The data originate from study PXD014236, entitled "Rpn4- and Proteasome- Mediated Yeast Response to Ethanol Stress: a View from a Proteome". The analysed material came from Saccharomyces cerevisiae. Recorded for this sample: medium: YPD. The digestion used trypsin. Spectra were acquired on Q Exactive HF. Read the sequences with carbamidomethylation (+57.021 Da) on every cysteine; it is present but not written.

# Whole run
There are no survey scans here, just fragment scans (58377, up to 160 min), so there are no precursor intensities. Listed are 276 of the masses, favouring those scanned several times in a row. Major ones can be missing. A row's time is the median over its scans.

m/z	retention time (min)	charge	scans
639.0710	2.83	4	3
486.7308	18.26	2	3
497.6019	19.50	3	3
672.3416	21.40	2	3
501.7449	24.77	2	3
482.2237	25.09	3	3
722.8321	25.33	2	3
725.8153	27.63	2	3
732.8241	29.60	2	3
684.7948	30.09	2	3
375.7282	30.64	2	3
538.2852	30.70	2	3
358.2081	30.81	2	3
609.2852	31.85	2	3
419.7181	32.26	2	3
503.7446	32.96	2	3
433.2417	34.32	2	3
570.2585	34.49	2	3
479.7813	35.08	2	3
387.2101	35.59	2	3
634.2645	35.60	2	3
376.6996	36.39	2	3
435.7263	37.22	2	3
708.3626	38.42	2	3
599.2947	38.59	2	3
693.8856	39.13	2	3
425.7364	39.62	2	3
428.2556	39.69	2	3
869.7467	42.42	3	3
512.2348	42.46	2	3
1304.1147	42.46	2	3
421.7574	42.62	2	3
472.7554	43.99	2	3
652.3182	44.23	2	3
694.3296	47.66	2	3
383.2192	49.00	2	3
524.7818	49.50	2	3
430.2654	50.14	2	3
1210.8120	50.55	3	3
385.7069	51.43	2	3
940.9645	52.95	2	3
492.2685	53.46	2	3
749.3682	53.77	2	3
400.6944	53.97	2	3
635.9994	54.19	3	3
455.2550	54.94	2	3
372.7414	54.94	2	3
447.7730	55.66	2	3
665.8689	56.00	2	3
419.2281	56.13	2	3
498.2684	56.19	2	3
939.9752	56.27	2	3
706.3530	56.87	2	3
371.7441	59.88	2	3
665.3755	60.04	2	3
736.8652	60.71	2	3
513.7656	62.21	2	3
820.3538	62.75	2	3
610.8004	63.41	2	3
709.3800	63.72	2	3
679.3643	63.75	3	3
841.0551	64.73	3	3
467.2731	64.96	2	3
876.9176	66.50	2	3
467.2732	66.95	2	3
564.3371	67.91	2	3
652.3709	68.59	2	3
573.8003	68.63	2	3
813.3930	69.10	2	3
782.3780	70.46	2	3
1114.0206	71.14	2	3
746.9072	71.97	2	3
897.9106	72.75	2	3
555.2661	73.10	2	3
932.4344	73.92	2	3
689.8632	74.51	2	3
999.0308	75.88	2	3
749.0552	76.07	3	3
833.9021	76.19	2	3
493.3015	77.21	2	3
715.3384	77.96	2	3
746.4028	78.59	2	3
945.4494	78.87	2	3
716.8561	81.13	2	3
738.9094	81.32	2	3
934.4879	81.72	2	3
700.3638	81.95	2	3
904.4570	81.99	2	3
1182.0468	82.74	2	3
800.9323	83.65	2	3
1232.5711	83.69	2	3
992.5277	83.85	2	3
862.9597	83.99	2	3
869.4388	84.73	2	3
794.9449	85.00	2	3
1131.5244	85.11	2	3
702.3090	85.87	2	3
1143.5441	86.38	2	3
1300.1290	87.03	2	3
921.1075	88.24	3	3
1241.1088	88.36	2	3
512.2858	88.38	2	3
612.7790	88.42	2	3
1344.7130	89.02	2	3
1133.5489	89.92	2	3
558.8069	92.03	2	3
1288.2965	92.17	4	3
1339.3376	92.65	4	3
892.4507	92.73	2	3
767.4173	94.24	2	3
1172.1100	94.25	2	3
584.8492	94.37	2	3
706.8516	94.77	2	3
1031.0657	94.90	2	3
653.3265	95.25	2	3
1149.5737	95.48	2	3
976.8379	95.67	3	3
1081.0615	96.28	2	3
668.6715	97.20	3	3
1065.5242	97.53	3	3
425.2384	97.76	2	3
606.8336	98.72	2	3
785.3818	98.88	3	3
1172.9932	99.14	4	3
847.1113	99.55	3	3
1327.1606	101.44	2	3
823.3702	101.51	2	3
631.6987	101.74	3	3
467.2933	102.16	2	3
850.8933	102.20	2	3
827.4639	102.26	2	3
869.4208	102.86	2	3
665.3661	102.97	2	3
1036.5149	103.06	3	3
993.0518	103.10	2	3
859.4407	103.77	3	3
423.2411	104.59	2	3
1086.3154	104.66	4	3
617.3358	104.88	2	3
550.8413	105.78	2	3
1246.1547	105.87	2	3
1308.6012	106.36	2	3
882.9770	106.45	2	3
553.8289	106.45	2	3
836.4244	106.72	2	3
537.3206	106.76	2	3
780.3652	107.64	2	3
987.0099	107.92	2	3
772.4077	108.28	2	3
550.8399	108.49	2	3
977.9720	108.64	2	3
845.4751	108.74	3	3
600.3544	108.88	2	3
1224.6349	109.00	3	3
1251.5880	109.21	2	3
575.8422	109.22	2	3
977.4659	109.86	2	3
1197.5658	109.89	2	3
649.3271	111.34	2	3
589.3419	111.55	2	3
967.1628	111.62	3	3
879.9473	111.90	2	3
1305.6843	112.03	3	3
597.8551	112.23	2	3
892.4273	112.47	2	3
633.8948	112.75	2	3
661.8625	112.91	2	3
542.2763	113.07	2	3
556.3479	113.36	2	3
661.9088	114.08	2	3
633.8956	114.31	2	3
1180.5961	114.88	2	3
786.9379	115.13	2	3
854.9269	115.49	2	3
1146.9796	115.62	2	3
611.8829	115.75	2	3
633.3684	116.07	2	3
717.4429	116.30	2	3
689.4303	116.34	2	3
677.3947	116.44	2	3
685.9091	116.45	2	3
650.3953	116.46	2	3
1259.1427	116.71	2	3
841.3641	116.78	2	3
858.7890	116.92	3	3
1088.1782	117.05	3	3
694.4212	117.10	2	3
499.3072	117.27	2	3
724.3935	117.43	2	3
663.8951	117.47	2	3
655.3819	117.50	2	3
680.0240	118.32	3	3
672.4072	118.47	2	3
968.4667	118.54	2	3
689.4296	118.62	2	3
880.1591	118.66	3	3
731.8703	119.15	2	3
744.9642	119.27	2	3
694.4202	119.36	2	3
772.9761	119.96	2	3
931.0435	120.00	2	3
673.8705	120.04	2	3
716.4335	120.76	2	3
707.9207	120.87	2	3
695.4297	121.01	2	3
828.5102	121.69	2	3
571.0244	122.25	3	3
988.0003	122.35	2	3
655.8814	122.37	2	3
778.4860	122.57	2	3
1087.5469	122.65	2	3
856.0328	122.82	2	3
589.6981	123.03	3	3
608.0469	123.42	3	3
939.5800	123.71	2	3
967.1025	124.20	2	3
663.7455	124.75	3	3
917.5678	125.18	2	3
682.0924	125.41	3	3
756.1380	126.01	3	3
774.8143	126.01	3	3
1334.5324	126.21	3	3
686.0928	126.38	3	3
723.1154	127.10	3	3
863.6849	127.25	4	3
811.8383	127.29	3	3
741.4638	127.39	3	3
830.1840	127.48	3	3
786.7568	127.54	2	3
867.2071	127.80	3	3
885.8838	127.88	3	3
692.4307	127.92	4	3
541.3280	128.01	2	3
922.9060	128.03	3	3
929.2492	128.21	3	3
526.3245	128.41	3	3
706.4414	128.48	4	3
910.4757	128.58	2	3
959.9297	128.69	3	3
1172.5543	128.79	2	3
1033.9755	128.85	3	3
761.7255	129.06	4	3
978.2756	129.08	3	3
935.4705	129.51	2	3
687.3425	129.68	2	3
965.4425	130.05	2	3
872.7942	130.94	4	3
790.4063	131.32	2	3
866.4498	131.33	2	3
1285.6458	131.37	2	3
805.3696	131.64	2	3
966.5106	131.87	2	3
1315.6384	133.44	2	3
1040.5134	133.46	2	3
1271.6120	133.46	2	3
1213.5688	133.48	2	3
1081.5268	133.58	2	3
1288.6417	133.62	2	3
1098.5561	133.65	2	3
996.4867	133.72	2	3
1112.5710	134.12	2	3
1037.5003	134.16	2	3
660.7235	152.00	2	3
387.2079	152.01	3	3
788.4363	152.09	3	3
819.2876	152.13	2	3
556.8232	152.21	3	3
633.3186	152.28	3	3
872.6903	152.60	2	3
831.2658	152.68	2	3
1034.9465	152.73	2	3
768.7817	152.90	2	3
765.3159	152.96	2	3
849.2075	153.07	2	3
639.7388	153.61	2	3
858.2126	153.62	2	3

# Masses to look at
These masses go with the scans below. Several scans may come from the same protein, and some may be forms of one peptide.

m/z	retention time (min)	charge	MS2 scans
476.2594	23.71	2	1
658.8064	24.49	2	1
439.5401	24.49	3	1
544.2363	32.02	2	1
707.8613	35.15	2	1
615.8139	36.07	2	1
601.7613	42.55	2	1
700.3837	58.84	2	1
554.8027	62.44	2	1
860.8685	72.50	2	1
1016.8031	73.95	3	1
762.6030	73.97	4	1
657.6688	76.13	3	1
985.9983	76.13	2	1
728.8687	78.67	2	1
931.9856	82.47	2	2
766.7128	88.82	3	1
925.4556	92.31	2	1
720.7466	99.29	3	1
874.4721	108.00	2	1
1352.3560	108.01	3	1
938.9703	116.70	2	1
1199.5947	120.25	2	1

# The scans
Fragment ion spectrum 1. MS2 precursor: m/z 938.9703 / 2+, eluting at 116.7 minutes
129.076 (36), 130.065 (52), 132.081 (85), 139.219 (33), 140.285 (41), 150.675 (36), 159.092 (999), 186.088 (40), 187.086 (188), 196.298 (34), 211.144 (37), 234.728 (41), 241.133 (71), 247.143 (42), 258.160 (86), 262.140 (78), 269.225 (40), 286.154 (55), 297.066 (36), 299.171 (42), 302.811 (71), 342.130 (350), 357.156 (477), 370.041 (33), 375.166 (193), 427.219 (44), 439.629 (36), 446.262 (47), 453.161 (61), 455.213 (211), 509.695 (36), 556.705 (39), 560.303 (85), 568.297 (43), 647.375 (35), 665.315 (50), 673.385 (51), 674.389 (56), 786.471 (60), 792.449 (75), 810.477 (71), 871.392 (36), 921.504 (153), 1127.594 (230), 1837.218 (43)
Peak identities: y2 +DK (262.140), y4 +AL (446.262), y5 +N (560.303), y6 +L (673.385), y7 +I (786.471), y10 +PED (1127.594), b3 +STW (375.166), b3-H2O (357.156), internal-NA (186.088), internal-VF (247.143), internal-WV-CO (258.160), internal-WV (286.154), internal-LNA (299.171), internal-PED (342.130), internal-PEDI (455.213), internal-PEDIL (568.297), Imm-W (159.092)
Peptide call: STWVFEPEDILNALDK
How sure: 90%
From: Alanine/arginine aminopeptidase (AAP1, P37898)

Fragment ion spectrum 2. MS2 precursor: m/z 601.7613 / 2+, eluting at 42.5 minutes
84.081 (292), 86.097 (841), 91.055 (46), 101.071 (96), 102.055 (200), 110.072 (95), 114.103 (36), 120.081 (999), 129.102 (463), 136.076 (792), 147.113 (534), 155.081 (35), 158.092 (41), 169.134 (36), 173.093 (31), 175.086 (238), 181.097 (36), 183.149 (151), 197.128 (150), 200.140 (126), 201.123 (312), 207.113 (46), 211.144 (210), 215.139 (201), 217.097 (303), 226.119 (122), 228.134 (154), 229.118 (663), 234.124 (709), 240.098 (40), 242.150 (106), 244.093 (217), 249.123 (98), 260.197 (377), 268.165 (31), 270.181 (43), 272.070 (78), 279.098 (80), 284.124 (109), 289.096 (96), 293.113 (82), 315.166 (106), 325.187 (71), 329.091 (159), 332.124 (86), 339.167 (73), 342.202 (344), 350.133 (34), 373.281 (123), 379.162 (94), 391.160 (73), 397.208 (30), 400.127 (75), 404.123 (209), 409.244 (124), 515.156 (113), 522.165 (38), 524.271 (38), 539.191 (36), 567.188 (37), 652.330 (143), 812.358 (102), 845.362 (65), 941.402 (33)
Peak identities: y1 +K (147.113), y3 +YV (409.244), y4 +D (524.271), y6 +GA (652.330), y7 +C (812.358), y8 +E (941.402), b3 +NFE (391.160), y1-H2O (129.102), a2 (234.124), internal-GAD (244.093), internal-CGA (289.096), internal-ADY (350.133), internal-CGAD (404.123), Imm-K-NH3 (84.081), Imm-E (102.055), Imm-F (120.081), Imm-Y (136.076)
Peptide call: NFECGADYVK
How sure: 75%
Runners-up: something unlisted, probability 25%
From: Phosphoacetylglucosamine mutase (PCM1, P38628), if the peptide is right

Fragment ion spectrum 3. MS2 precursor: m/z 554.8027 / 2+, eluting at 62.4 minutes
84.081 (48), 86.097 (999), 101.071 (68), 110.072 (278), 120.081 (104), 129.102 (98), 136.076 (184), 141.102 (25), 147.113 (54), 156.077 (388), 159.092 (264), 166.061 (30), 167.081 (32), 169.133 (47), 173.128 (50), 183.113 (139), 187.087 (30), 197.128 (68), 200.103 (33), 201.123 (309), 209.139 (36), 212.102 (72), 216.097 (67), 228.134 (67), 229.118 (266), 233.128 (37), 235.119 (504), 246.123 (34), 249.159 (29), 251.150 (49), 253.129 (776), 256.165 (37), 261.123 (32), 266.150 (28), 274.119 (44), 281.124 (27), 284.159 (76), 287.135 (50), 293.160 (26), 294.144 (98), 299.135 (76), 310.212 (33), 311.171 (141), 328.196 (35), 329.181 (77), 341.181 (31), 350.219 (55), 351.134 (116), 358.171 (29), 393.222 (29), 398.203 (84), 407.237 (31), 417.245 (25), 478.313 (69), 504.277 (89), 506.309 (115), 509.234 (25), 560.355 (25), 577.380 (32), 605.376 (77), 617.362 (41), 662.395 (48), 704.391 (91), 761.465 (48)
Peak identities: nothing assigned
Peptide call: not identified

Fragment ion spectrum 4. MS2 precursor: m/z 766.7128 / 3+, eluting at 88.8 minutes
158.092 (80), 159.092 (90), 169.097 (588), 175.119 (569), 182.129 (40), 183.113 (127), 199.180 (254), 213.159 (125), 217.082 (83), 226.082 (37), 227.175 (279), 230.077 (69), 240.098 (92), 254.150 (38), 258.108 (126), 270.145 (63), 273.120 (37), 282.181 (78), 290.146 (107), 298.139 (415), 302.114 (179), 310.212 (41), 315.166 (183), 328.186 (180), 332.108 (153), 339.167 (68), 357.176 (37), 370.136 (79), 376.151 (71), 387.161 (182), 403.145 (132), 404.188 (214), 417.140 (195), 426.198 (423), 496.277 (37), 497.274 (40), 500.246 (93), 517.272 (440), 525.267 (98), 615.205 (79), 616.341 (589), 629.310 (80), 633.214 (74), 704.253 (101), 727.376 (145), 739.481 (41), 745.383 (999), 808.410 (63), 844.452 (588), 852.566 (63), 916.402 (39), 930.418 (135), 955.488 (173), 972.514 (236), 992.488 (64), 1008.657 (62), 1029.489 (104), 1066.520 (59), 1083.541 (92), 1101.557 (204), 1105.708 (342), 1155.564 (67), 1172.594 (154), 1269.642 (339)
Peak identities: y1 +R (175.119), y2 +D (290.146), y3 +N (404.188), y4 +I (517.272), y5 +V (616.341), y6 +E (745.383), y7 +V (844.452), y8 +Q (972.514), y9 +E (1101.557), y10 +A (1172.594), y11 +P (1269.642), b2 +LL (227.175), b6 (629.310), b8 +WD (930.418), b9 +V (1029.489), y1-NH3 (158.092), y2-NH3 (273.120), y3-NH3 (387.161), y4-NH3 (500.246), y6-H2O (727.376), y8-NH3 (955.488), y9-H2O (1083.541), y10-NH3 (1155.564), b5-H2O (496.277), a2 (199.180), internal-PA (169.097), internal-VI (213.159), internal-SE (217.082), internal-ND (230.077), internal-EQ-H2O (240.098), internal-EQ (258.108), internal-PAE (298.139), internal-DW (302.114), internal-VEV (328.186), internal-SED (332.108), internal-EQV-H2O (339.167), internal-EQV (357.176), internal-ASED (403.145), internal-DWD (417.140), internal-PAEQ (426.198), internal-PAEQV (525.267), Imm-W (159.092)
Peptide call: LLASEDWDVPAEQVEVINDR
How sure: 99%
From: Phosphoacetylglucosamine mutase (PCM1, P38628)

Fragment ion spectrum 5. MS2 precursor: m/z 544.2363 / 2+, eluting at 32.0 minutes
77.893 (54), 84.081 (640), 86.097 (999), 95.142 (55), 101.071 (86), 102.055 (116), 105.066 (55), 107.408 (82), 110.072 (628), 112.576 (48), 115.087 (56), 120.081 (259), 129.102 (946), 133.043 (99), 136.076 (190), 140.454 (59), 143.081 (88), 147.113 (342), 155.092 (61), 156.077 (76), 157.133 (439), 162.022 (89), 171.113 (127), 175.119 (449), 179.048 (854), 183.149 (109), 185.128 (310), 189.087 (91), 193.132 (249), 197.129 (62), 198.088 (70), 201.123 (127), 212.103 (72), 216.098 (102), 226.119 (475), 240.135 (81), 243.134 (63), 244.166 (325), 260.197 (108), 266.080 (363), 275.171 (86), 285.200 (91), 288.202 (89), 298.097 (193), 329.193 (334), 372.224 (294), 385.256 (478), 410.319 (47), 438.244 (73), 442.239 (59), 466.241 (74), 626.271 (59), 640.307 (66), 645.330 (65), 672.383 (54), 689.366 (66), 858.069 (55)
Peak identities: y1 +C (179.048), y2 +S (266.080), b2 +NT (216.098), b4 +LH (466.241), b5 +C (626.271), b2-H2O (198.088), a4 (438.244), Imm-L/I (86.097), Imm-H (110.072), Imm-C(cam) (133.043)
Peptide call: NTLHCPVSC
How sure: 99%
From: Phosphoacetylglucosamine mutase (PCM1, P38628)

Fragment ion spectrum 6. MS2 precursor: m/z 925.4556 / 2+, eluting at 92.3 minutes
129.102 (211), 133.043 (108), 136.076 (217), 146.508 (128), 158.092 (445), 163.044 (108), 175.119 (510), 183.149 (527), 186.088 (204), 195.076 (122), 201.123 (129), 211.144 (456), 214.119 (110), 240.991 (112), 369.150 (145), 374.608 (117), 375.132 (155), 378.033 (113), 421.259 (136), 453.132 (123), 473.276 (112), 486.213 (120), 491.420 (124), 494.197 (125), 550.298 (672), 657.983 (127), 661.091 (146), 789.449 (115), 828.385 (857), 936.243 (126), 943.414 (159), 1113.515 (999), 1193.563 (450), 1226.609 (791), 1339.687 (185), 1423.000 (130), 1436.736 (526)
Peak identities: y1 +R (175.119), y3 +FV (421.259), y4 +E (550.298), y6 +YD (828.385), y7 +D (943.414), y9 +GL (1113.515), y10 +L (1226.609), y11 +I (1339.687), y12 +P (1436.736), b2 +NA (186.088), b5-NH3 (494.197), a2 (158.092), internal-PI-CO (183.149), internal-PI (211.144), Imm-Y (136.076)
Peptide call: NANNPILGLDYDEFVR
How sure: 99%
From: Glycogen [starch] synthase isoform 2 (GSY2, P27472) (or a close relative)

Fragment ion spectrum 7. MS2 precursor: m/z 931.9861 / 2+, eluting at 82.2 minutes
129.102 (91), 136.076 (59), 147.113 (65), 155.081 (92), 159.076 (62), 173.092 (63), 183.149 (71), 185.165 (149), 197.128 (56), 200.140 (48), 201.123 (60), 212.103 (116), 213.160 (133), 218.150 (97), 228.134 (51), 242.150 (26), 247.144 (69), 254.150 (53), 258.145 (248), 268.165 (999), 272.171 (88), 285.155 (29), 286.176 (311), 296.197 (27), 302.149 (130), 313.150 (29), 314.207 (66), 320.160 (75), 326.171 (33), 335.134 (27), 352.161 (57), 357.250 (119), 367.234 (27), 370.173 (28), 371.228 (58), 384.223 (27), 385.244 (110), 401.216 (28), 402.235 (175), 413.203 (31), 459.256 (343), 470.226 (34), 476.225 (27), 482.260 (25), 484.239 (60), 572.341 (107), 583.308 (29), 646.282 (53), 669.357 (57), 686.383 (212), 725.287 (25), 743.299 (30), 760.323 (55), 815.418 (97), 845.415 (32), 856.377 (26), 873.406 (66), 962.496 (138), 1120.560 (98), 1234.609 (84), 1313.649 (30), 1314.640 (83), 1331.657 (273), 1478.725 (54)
Peak identities: y1 +K (147.113), y2 +A (218.150), y4 +PS (402.235), y5 +G (459.256), y6 +L (572.341), y7 +N (686.383), y8 +E (815.418), y9 +F (962.496), y11 +GT (1120.560), y12 +N (1234.609), y13 +P (1331.657), y14 +F (1478.725), b2 +AT (173.092), b3 +L (286.176), b4 +V (385.244), y1-H2O (129.102), y2-H2O (200.140), y2-NH3 (201.123), y4-H2O (384.223), y7-NH3 (669.357), y13-H2O (1313.649), y13-NH3 (1314.640), b2-H2O (155.081), b3-H2O (268.165), b4-H2O (367.234), a4 (357.250), internal-GT (159.076), internal-LV-CO (185.165), internal-PN (212.103), internal-LV (213.160), internal-NL (228.134), internal-VF (247.144), internal-NLG (285.155), internal-TLV-H2O (296.197), internal-GPSA (313.150), internal-TLV (314.207), internal-PNGT (370.173), internal-PNGTFE (646.282)
Peptide call: ATLVFPNGTFENLGPSAK
How sure: 99%
From: Alanine/arginine aminopeptidase (AAP1, P37898)

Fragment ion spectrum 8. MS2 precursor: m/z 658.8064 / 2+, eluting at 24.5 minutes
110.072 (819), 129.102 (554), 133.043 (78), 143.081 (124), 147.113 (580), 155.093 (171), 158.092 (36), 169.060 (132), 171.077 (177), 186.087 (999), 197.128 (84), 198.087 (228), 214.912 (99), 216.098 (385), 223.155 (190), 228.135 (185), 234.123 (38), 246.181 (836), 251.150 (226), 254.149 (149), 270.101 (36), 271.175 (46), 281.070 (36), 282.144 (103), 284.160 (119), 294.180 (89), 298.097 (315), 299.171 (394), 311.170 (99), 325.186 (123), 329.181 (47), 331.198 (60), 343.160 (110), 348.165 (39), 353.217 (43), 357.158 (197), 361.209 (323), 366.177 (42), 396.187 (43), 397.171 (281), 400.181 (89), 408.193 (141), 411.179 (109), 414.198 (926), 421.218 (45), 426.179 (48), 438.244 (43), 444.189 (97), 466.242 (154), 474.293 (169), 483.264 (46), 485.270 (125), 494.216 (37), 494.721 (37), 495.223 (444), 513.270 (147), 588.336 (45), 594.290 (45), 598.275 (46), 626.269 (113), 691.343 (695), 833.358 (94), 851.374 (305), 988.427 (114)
Against scan 5, the neutral mass is about 229.14 Da heavier. The peaks in common include scan 5's b2, b4 and b5. Moved by the same mass: that scan's y1 to 408.193 (y3 here), y2 to 495.223 (y4 here).
Peak identities: y1 +K (147.113), y3 +CT (408.193), y4 +S (495.223), y5 +V (594.290), y6 +P (691.343), y7 +C (851.374), y8 +H (988.427), y8(2+) (494.721), b2 +NT (216.098), b3 +L (329.181), b4 +H (466.242), b5 +C (626.269), y1-H2O (129.102), y7-H2O (833.358), b2-H2O (198.087), b3-H2O (311.170), a4 (438.244), a5 (598.275), internal-PVS (284.160), internal-CPV (357.158), internal-LHC (411.179), internal-CPVS (444.189), internal-HCPV (494.216), Imm-H (110.072), Imm-C(cam) (133.043)
Peptide call: NTLHCPVSCTK
How sure: 99%
From: Phosphoacetylglucosamine mutase (PCM1, P38628)

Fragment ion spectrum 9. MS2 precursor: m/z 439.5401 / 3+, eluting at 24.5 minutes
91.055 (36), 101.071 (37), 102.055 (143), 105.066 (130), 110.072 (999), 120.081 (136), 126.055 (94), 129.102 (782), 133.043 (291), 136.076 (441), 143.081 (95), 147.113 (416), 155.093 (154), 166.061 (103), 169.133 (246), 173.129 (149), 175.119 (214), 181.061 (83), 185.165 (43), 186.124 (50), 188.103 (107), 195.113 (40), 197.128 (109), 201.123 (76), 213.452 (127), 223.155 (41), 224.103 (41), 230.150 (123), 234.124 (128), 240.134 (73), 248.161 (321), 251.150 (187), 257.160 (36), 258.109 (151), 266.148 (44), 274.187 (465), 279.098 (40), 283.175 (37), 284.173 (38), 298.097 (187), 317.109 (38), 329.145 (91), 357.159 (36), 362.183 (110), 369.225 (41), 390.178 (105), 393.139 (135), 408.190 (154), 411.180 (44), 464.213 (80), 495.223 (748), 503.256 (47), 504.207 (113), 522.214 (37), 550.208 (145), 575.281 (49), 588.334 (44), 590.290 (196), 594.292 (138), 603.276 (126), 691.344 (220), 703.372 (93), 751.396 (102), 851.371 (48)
Same neutral mass as scan 8, in a different charge state and at about the same time. Recurring here: that scan's y1, y3, y4, y5, y6 and y7.
Peak identities: y1 +K (147.113), y2 +T (248.161), y3 +C (408.190), y4 +S (495.223), y5 +V (594.292), y6 +P (691.344), y7 +C (851.371), y1-H2O (129.102), y2-H2O (230.150), y3-H2O (390.178), a2 (188.103), internal-CPV (357.159), internal-LHC (411.180), Imm-H (110.072), Imm-C(cam) (133.043)
Peptide call: NTLHCPVSCTK
How sure: 99%
From: Phosphoacetylglucosamine mutase (PCM1, P38628)

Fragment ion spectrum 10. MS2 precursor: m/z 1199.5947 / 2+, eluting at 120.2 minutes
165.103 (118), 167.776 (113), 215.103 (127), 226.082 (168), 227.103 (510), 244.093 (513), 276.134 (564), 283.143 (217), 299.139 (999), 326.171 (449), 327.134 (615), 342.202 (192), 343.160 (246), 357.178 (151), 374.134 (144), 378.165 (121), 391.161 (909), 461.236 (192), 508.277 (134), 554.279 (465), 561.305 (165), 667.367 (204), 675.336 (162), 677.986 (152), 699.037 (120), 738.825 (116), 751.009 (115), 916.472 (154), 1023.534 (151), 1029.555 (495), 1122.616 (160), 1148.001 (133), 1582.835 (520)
Peak identities: y4 (461.236), y6 +DV (675.336), y8 +LQ (916.472), y9 +L (1029.555), y14 (1582.835), b2 +YY (327.134), a2 (299.139), internal-VPE (326.171), internal-EVL (342.202), internal-QDV (343.160), internal-LQD (357.178), internal-FQD (391.161), internal-PEVLD (554.279), internal-PEVLDL (667.367)
Peptide call: YYFQDVPEVLDLLQDVNEAK
How sure: 90%
From: Protein BZZ1 (BZZ1, P38822)

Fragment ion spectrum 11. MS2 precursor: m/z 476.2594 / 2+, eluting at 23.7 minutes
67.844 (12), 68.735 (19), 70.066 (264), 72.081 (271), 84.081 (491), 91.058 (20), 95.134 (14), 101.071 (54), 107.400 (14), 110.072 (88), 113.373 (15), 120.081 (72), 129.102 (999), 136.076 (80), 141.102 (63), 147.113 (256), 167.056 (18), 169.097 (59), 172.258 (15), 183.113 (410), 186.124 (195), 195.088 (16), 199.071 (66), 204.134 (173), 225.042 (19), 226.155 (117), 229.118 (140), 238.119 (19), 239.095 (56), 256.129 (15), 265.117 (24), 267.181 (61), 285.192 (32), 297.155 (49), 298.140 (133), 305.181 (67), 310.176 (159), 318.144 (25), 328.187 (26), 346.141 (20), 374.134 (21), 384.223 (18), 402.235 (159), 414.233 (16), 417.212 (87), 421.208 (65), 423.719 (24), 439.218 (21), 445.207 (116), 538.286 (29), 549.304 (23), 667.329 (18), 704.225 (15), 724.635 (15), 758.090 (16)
Peak identities: y1 +K (147.113), y2 +Y (310.176), y3 +E (439.218), y4 +V (538.286), y5 +E (667.329), b2 +GK (186.124), b3 +V (285.192), b4 +E (414.233), y1-H2O (129.102), y3-H2O (421.208), b2-NH3 (169.097), b3-H2O (267.181), internal-VEV (328.187), Imm-V (72.081), Imm-K-NH3 (84.081), Imm-Y (136.076)
Peptide call: GKVEVEYK
How sure: 99%
From: Adenylosuccinate synthetase (ADE12, P80210)

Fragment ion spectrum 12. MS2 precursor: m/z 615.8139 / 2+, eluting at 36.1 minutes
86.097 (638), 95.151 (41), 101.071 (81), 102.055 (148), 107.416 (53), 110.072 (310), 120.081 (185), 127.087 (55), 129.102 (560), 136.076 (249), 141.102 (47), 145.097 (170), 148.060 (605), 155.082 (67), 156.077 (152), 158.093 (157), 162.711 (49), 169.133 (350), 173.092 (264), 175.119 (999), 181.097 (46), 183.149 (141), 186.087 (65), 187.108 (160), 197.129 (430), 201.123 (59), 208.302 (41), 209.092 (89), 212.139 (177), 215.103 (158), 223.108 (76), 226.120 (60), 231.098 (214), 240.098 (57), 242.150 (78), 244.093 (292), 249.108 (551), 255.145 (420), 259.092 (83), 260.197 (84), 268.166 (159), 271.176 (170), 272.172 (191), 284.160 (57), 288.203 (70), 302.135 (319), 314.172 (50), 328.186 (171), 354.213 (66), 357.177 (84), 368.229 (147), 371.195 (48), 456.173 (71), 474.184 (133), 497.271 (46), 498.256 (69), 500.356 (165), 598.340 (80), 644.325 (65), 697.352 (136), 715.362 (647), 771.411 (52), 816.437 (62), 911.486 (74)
Peak identities: y1 +E (148.060), y2 +T (249.108), b6 (644.325), b7 +A (715.362), b9 +PV (911.486), y2-H2O (231.098), y3-H2O (302.135), y5-H2O (498.256), b7-H2O (697.352), internal-APV (268.166), Imm-L/I (86.097), Imm-E (102.055)
Peptide call: KLEGDTAPVATE
How sure: 90%
From: Phosphoacetylglucosamine mutase (PCM1, P38628)

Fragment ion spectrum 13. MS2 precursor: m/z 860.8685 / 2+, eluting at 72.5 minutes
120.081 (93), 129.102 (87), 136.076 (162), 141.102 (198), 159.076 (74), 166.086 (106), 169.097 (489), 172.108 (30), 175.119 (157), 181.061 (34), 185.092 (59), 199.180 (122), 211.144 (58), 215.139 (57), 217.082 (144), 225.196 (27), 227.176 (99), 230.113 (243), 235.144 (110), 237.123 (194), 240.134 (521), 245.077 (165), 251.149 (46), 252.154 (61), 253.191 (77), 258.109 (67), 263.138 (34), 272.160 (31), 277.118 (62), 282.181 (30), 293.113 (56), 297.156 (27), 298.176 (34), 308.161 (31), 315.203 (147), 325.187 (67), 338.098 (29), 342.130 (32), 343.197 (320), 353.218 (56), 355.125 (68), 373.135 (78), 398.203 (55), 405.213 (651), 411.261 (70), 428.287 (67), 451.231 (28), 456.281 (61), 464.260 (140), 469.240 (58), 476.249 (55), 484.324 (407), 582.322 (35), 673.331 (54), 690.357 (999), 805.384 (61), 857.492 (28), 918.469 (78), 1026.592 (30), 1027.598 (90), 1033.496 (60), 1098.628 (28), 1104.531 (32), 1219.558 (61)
Peak identities: y1 +R (175.119), y4 +AAF (464.260), y6 +PE (690.357), y7 +D (805.384), y8 +I (918.469), y9 +D (1033.496), y10 +A (1104.531), y11 +D (1219.558), b2 +DE (245.077), b3 +Q (373.135), y6-NH3 (673.331), b3-H2O (355.125), a2 (217.082), internal-DPE (342.130), Imm-F (120.081)
Peptide call: DEQEDADIDPEAAFR
How sure: 99%
From: Protein SDA1 (SDA1, P53313)

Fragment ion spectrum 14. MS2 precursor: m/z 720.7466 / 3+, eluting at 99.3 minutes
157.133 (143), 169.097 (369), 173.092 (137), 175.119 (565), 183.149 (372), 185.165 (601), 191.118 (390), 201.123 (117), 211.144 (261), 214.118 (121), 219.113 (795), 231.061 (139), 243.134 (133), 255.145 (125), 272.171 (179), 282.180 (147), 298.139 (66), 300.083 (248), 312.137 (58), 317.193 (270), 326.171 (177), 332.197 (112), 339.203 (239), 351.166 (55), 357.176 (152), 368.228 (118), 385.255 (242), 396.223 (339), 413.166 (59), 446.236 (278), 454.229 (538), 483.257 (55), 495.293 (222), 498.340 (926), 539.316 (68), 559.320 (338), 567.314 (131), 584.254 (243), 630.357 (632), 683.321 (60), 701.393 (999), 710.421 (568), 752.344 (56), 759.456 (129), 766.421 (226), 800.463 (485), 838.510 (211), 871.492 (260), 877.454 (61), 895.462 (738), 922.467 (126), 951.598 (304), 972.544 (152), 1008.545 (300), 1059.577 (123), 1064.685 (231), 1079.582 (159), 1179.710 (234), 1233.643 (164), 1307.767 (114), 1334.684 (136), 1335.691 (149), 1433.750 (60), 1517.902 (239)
Peak identities: y1 +R (175.119), y3 +PL (385.255), y4 +I (498.340), y6 +PD (710.421), y7 +K (838.510), y8 +L (951.598), y9 +I (1064.685), y10 +D (1179.710), y11 +Q (1307.767), y13 +PL (1517.902), y13(2+) (759.456), y3-NH3 (368.228), a2 (185.165), internal-PDI (326.171), internal-PLQ (339.203), internal-LQD (357.176), internal-PLQD (454.229), internal-PLQDI (567.314)
Peptide call: LVDDSLPLQDILKPDIPLR
How sure: 98%
From: Suppressor of disruption of TFIIS (SDT1, P53078)

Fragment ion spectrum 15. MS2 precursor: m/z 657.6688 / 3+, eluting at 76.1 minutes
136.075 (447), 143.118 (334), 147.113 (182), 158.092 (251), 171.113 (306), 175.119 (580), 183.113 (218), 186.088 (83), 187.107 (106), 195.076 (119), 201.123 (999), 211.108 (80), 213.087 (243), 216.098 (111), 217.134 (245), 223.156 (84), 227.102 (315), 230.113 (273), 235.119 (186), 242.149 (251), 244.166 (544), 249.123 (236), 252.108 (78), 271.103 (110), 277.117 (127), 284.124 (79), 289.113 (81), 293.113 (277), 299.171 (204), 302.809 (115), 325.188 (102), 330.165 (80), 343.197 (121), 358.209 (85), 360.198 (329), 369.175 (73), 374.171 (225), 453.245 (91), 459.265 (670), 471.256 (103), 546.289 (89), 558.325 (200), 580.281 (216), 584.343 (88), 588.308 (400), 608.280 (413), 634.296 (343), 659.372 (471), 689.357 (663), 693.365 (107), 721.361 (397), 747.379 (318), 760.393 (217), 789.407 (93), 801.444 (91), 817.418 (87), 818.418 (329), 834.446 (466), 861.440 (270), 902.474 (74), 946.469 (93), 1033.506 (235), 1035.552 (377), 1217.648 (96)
Peak identities: y1 +R (175.119), y3 +AN (360.198), y4 +V (459.265), y5 +E (588.308), y6 +T (689.357), y7 +A (760.393), y8 +T (861.440), b5 (608.280), b6 +L (721.361), b7 +L (834.446), y1-NH3 (158.092), b2-H2O (211.108), b7-NH3 (817.418), a2 (201.123), a5 (580.281), a6 (693.365), internal-TEV (330.165)
Peptide call: DLQNHLLFETATEVANR
How sure: 99%
From: Glycogen [starch] synthase isoform 2 (GSY2, P27472)

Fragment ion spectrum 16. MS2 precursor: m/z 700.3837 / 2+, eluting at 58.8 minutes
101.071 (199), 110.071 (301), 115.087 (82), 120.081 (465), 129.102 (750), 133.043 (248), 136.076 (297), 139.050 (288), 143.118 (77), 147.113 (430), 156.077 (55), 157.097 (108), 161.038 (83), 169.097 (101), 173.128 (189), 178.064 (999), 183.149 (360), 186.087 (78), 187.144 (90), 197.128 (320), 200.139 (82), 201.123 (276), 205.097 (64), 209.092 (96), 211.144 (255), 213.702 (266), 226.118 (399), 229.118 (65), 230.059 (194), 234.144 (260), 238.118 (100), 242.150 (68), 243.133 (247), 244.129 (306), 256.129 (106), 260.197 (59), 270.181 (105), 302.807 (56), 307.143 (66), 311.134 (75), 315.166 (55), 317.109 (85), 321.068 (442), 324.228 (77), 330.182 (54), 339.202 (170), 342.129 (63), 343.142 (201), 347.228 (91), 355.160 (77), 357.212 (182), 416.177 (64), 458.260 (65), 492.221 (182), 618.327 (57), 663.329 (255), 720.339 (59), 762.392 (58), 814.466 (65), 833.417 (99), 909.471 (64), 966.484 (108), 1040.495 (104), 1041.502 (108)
Peak identities: y1 +K (147.113), y2 +C (307.143), y5 +GGA (492.221), y7 +LD (720.339), y8 +I (833.417), b2 +DK (244.129), b3 +I (357.212), y1-H2O (129.102), b2-H2O (226.118), b3-H2O (339.202), b12-H2O(2+) (618.327), Imm-C(cam) (133.043)
Peptide call: DKIPIILDGGACK
How sure: 99%
From: Threonylcarbamoyl-AMP synthase (SUA5, P32579)

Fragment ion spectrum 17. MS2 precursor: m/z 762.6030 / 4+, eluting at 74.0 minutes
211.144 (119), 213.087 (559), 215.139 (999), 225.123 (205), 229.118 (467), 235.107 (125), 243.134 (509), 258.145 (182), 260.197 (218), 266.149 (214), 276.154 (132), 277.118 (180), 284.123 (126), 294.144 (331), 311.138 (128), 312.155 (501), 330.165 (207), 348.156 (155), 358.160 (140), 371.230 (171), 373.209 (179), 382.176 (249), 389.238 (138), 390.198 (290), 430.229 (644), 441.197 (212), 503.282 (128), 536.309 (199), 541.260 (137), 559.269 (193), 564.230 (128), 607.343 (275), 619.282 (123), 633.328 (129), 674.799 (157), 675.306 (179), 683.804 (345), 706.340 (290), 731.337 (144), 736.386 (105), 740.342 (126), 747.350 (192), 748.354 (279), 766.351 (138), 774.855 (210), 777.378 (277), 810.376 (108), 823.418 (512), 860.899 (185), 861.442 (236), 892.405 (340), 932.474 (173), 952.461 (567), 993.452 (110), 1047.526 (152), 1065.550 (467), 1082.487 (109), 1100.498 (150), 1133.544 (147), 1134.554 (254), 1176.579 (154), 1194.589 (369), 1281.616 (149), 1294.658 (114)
Peak identities: y2 +EK (276.154), y3 +P (373.209), y4 +G (430.229), y5 +E (559.269), y6 +F (706.340), y7 +A (777.378), y8 +D (892.405), y9 +T (993.452), b2 +EL (243.134), b9 (1100.498), b10(2+) +H (619.282), b11(2+) +E (683.804), b12(2+) +L (740.342), y2-H2O (258.145), y5-H2O (541.260), b2-H2O (225.123), b4-NH3 (441.197), b9-H2O (1082.487), b11-H2O(2+) (674.799), b12-H2O(2+) (731.337), b13-H2O(2+) (774.855), b14-H2O(2+) (810.376), b15-H2O(2+) (860.899), a2 (215.139), internal-EGP (284.123), internal-ELS-H2O (312.155), internal-ELS (330.165), internal-AFE (348.156), b11-H2O(2+)+i (675.306)
Peptide call: ELTNHNYIDHELSATLDSTDAFEGPEK isolated at M+1
How sure: 99%
From: S-adenosylmethionine decarboxylase proenzyme (SPE2, P21182)

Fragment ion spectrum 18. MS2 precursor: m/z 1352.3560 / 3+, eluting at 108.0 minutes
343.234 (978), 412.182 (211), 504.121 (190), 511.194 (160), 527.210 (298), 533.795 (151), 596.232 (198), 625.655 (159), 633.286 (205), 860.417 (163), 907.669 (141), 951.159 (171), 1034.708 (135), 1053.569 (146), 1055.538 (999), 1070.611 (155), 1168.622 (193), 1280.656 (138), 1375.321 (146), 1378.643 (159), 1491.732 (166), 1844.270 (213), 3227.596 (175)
Peak identities: nothing assigned
Peptide call: unidentified

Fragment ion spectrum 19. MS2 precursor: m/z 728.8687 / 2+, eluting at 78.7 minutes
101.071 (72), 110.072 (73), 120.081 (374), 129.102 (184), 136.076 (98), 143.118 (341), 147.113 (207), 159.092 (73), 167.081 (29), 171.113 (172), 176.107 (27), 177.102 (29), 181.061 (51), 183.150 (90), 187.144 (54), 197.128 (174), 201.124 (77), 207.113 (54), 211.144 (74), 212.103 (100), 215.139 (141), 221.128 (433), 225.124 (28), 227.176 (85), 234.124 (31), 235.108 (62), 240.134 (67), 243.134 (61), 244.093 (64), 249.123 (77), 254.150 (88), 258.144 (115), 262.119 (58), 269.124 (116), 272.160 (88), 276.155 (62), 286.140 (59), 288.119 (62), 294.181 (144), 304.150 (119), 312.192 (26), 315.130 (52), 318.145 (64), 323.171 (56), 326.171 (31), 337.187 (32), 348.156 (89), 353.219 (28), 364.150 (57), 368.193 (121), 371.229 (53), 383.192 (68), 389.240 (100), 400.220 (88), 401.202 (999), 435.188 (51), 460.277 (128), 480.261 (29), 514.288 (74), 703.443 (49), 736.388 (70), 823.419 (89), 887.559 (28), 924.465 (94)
Peak identities: y1 +K (147.113), y2 +E (276.155), y3 +L (389.240), y4 +A (460.277), y6 +FE (736.388), y7 +S (823.419), y8 +T (924.465), b2 +GL (171.113), b3 +T (272.160), y1-H2O (129.102), y2-H2O (258.144), y3-H2O (371.229), b3-H2O (254.150), b4-H2O (368.193), a2 (143.118), internal-FEA (348.156), internal-SFE (364.150), internal-SFEA (435.188), Imm-F (120.081)
Peptide call: GLTNFTSFEALEK
How sure: 99%
From: Alanine/arginine aminopeptidase (AAP1, P37898)

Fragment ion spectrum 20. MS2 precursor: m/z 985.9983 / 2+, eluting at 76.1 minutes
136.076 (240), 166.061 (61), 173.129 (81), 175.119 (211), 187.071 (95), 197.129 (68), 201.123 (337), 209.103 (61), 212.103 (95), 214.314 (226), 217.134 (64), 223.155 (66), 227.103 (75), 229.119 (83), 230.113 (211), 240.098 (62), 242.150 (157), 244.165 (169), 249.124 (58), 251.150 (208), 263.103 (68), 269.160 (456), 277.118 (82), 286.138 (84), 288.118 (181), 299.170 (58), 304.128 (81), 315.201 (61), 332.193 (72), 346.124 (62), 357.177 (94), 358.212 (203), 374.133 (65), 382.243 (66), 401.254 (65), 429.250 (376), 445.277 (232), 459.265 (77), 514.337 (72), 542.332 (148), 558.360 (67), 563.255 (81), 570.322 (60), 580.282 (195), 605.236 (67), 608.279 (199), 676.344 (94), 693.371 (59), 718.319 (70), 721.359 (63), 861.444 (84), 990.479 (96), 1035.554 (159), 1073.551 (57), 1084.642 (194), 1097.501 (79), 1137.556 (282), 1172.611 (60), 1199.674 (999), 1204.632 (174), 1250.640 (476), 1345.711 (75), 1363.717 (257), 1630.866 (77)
The same neutral mass as scan 15, at another charge and at about the same time. The peaks in common include that scan's b5, b6, y1, y4 and y8.
Peak identities: y1 +R (175.119), y4 +VAN (459.265), y8 (861.444), y9 +E (990.479), y10 +F (1137.556), y11 +L (1250.640), y12 +L (1363.717), b2 +DL (229.119), b3 +Q (357.177), b5 +NH (608.279), b6 +L (721.359), y12-H2O (1345.711), a2 (201.123), a5 (580.282), a6 (693.371)
Peptide call: DLQNHLLFETATEVANR
How sure: 99%
From: Glycogen [starch] synthase isoform 2 (GSY2, P27472)

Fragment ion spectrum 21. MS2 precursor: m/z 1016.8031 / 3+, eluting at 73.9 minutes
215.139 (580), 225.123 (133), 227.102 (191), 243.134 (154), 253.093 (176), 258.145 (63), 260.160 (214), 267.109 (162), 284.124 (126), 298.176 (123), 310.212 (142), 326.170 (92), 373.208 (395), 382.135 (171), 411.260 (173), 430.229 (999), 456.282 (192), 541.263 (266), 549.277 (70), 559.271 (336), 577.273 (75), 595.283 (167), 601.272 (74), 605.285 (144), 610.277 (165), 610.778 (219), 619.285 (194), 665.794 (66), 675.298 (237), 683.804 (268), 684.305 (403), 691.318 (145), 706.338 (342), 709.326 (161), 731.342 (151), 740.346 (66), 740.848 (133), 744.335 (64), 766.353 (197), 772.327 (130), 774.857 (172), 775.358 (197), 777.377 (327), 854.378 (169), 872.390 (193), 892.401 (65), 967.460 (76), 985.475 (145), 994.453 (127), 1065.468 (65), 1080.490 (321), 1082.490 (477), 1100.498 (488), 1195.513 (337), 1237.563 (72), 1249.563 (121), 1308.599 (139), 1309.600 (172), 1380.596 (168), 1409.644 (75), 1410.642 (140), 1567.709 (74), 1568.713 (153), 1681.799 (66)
Peak identities: y3 +PEK (373.208), y4 +G (430.229), y5 +E (559.271), y6 +F (706.338), y7 +A (777.377), y8 +D (892.401), y10 +ST (1080.490), y11 +D (1195.513), y12 +L (1308.599), y13 +T (1409.644), y14(2+) +A (740.848), y15 +S (1567.709), b2 +EL (243.134), b5 +TNH (595.283), b6 +N (709.326), b7 +Y (872.390), b8 +I (985.475), b9 +D (1100.498), b10 +H (1237.563), b10(2+) (619.285), b11(2+) +E (683.804), b12(2+) +L (740.346), y2-H2O (258.145), y5-H2O (541.263), b2-H2O (225.123), b3-H2O (326.170), b5-H2O (577.273), b6-H2O (691.318), b7-H2O (854.378), b8-H2O (967.460), b9-H2O (1082.490), b10-H2O(2+) (610.277), b11-NH3(2+) (675.298), b12-H2O(2+) (731.342), b13-H2O(2+) (774.857), a2 (215.139), internal-PE (227.102), internal-DH (253.093), internal-HE (267.109), internal-EGP (284.124), internal-DHE (382.135), b10-H2O(2+)+i (610.778), b11(2+)+i (684.305), b13-H2O(2+)+i (775.358), y12+i (1309.600), y13+i (1410.642), y15+i (1568.713)
Peptide call: ELTNHNYIDHELSATLDSTDAFEGPEK isolated at M+2
How sure: 99%
From: S-adenosylmethionine decarboxylase proenzyme (SPE2, P21182)

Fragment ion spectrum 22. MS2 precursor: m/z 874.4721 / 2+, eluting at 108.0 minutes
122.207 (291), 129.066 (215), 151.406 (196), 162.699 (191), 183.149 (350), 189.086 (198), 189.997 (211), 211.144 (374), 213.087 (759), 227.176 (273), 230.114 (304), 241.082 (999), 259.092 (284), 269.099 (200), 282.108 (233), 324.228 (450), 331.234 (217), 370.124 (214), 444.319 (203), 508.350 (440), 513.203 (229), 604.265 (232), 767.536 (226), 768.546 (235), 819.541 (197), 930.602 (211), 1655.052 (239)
Peak identities: y3 +ALK (331.234), y4 +L (444.319), y7 +PIL (767.536), y8 +Y (930.602), b2 +EE (259.092), b2-H2O (241.082), b3-H2O (370.124), internal-PIL (324.228), internal-PILLA (508.350)
Peptide call: EEEDTTIYPILLALK
How sure: 90%
From: Alanine/arginine aminopeptidase (AAP1, P37898)

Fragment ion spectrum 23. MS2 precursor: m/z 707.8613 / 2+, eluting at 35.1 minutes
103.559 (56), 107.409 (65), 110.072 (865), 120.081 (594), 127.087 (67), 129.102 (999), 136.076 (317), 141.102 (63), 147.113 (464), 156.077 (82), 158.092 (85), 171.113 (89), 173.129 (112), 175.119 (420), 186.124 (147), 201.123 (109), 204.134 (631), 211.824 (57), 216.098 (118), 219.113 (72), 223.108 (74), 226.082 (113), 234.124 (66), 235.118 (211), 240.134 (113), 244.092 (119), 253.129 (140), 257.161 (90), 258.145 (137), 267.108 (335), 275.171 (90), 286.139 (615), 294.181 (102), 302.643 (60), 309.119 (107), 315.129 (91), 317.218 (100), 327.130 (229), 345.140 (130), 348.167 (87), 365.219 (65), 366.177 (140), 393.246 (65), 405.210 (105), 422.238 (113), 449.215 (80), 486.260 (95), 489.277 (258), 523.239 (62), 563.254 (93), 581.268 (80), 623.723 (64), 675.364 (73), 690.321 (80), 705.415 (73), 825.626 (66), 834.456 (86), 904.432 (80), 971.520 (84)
Peak identities: y1 +K (147.113), y2 +G (204.134), y3 +I (317.218), y7 (705.415), y8 +E (834.456), y9 +H (971.520), y9(2+) (486.260), b2 +EN (244.092), b3 +T (345.140), b5 +VH (581.268), y1-H2O (129.102), y2-H2O (186.124), b2-H2O (226.082), b3-H2O (327.130), b5-H2O (563.254), a2 (216.098), internal-SIG-H2O (240.134), internal-SIG (258.145), internal-VHE-H2O (348.167), internal-VHE (366.177), Imm-H (110.072)
Peptide call: ENTVHEVTTSIGK
How sure: 99%
From: Glycogen [starch] synthase isoform 2 (GSY2, P27472)

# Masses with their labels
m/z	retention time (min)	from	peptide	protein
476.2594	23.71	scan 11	GKVEVEYK	ADE12
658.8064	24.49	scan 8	NTLHCPVSCTK	PCM1
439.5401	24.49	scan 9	NTLHCPVSCTK	PCM1
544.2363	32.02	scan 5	NTLHCPVSC	PCM1
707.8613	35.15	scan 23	ENTVHEVTTSIGK	GSY2
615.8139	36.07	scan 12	KLEGDTAPVATE	PCM1
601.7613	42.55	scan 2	NFECGADYVK (uncertain)	PCM1, if the peptide is right
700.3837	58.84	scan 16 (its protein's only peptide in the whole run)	DKIPIILDGGACK	SUA5 (rests on one peptide)
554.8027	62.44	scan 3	no label	-
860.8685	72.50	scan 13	DEQEDADIDPEAAFR	SDA1
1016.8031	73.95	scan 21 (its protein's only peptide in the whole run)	ELTNHNYIDHELSATLDSTDAFEGPEK isolated at M+2	SPE2 (rests on one peptide)
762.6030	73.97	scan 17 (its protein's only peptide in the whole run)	ELTNHNYIDHELSATLDSTDAFEGPEK isolated at M+1	SPE2 (rests on one peptide)
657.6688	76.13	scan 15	DLQNHLLFETATEVANR	GSY2
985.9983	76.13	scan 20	DLQNHLLFETATEVANR	GSY2
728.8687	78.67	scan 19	GLTNFTSFEALEK	AAP1
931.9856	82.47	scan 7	ATLVFPNGTFENLGPSAK	AAP1
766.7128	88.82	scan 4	LLASEDWDVPAEQVEVINDR	PCM1
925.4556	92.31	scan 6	NANNPILGLDYDEFVR	GSY2 (or a close relative)
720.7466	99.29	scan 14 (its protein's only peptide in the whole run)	LVDDSLPLQDILKPDIPLR	SDT1 (rests on one peptide)
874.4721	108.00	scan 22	EEEDTTIYPILLALK	AAP1
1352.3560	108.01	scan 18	no label	-
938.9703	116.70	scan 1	STWVFEPEDILNALDK	AAP1
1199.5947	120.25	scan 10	YYFQDVPEVLDLLQDVNEAK	BZZ1

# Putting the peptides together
- Scans 1, 7, 19 and 22: 4 peptides of Alanine/arginine aminopeptidase (AAP1, P37898). These scans cover residues 77-94, 478-492, 601-616 and 795-807 of its 856 residues.
- Scans 4, 5, 8, 9 and 12: 4 peptides of Phosphoacetylglucosamine mutase (PCM1, P38628). These scans cover residues 184-195, 240-259 and 364-374 of its 557 residues. Scan 2 may belong here too.
- Scans 6, 15, 20 and 23: 3 peptides of Glycogen [starch] synthase isoform 2 (GSY2, P27472). These scans cover residues 4-20, 379-391 and 482-497 of its 705 residues. 1 of the peptides could also come from a close relative.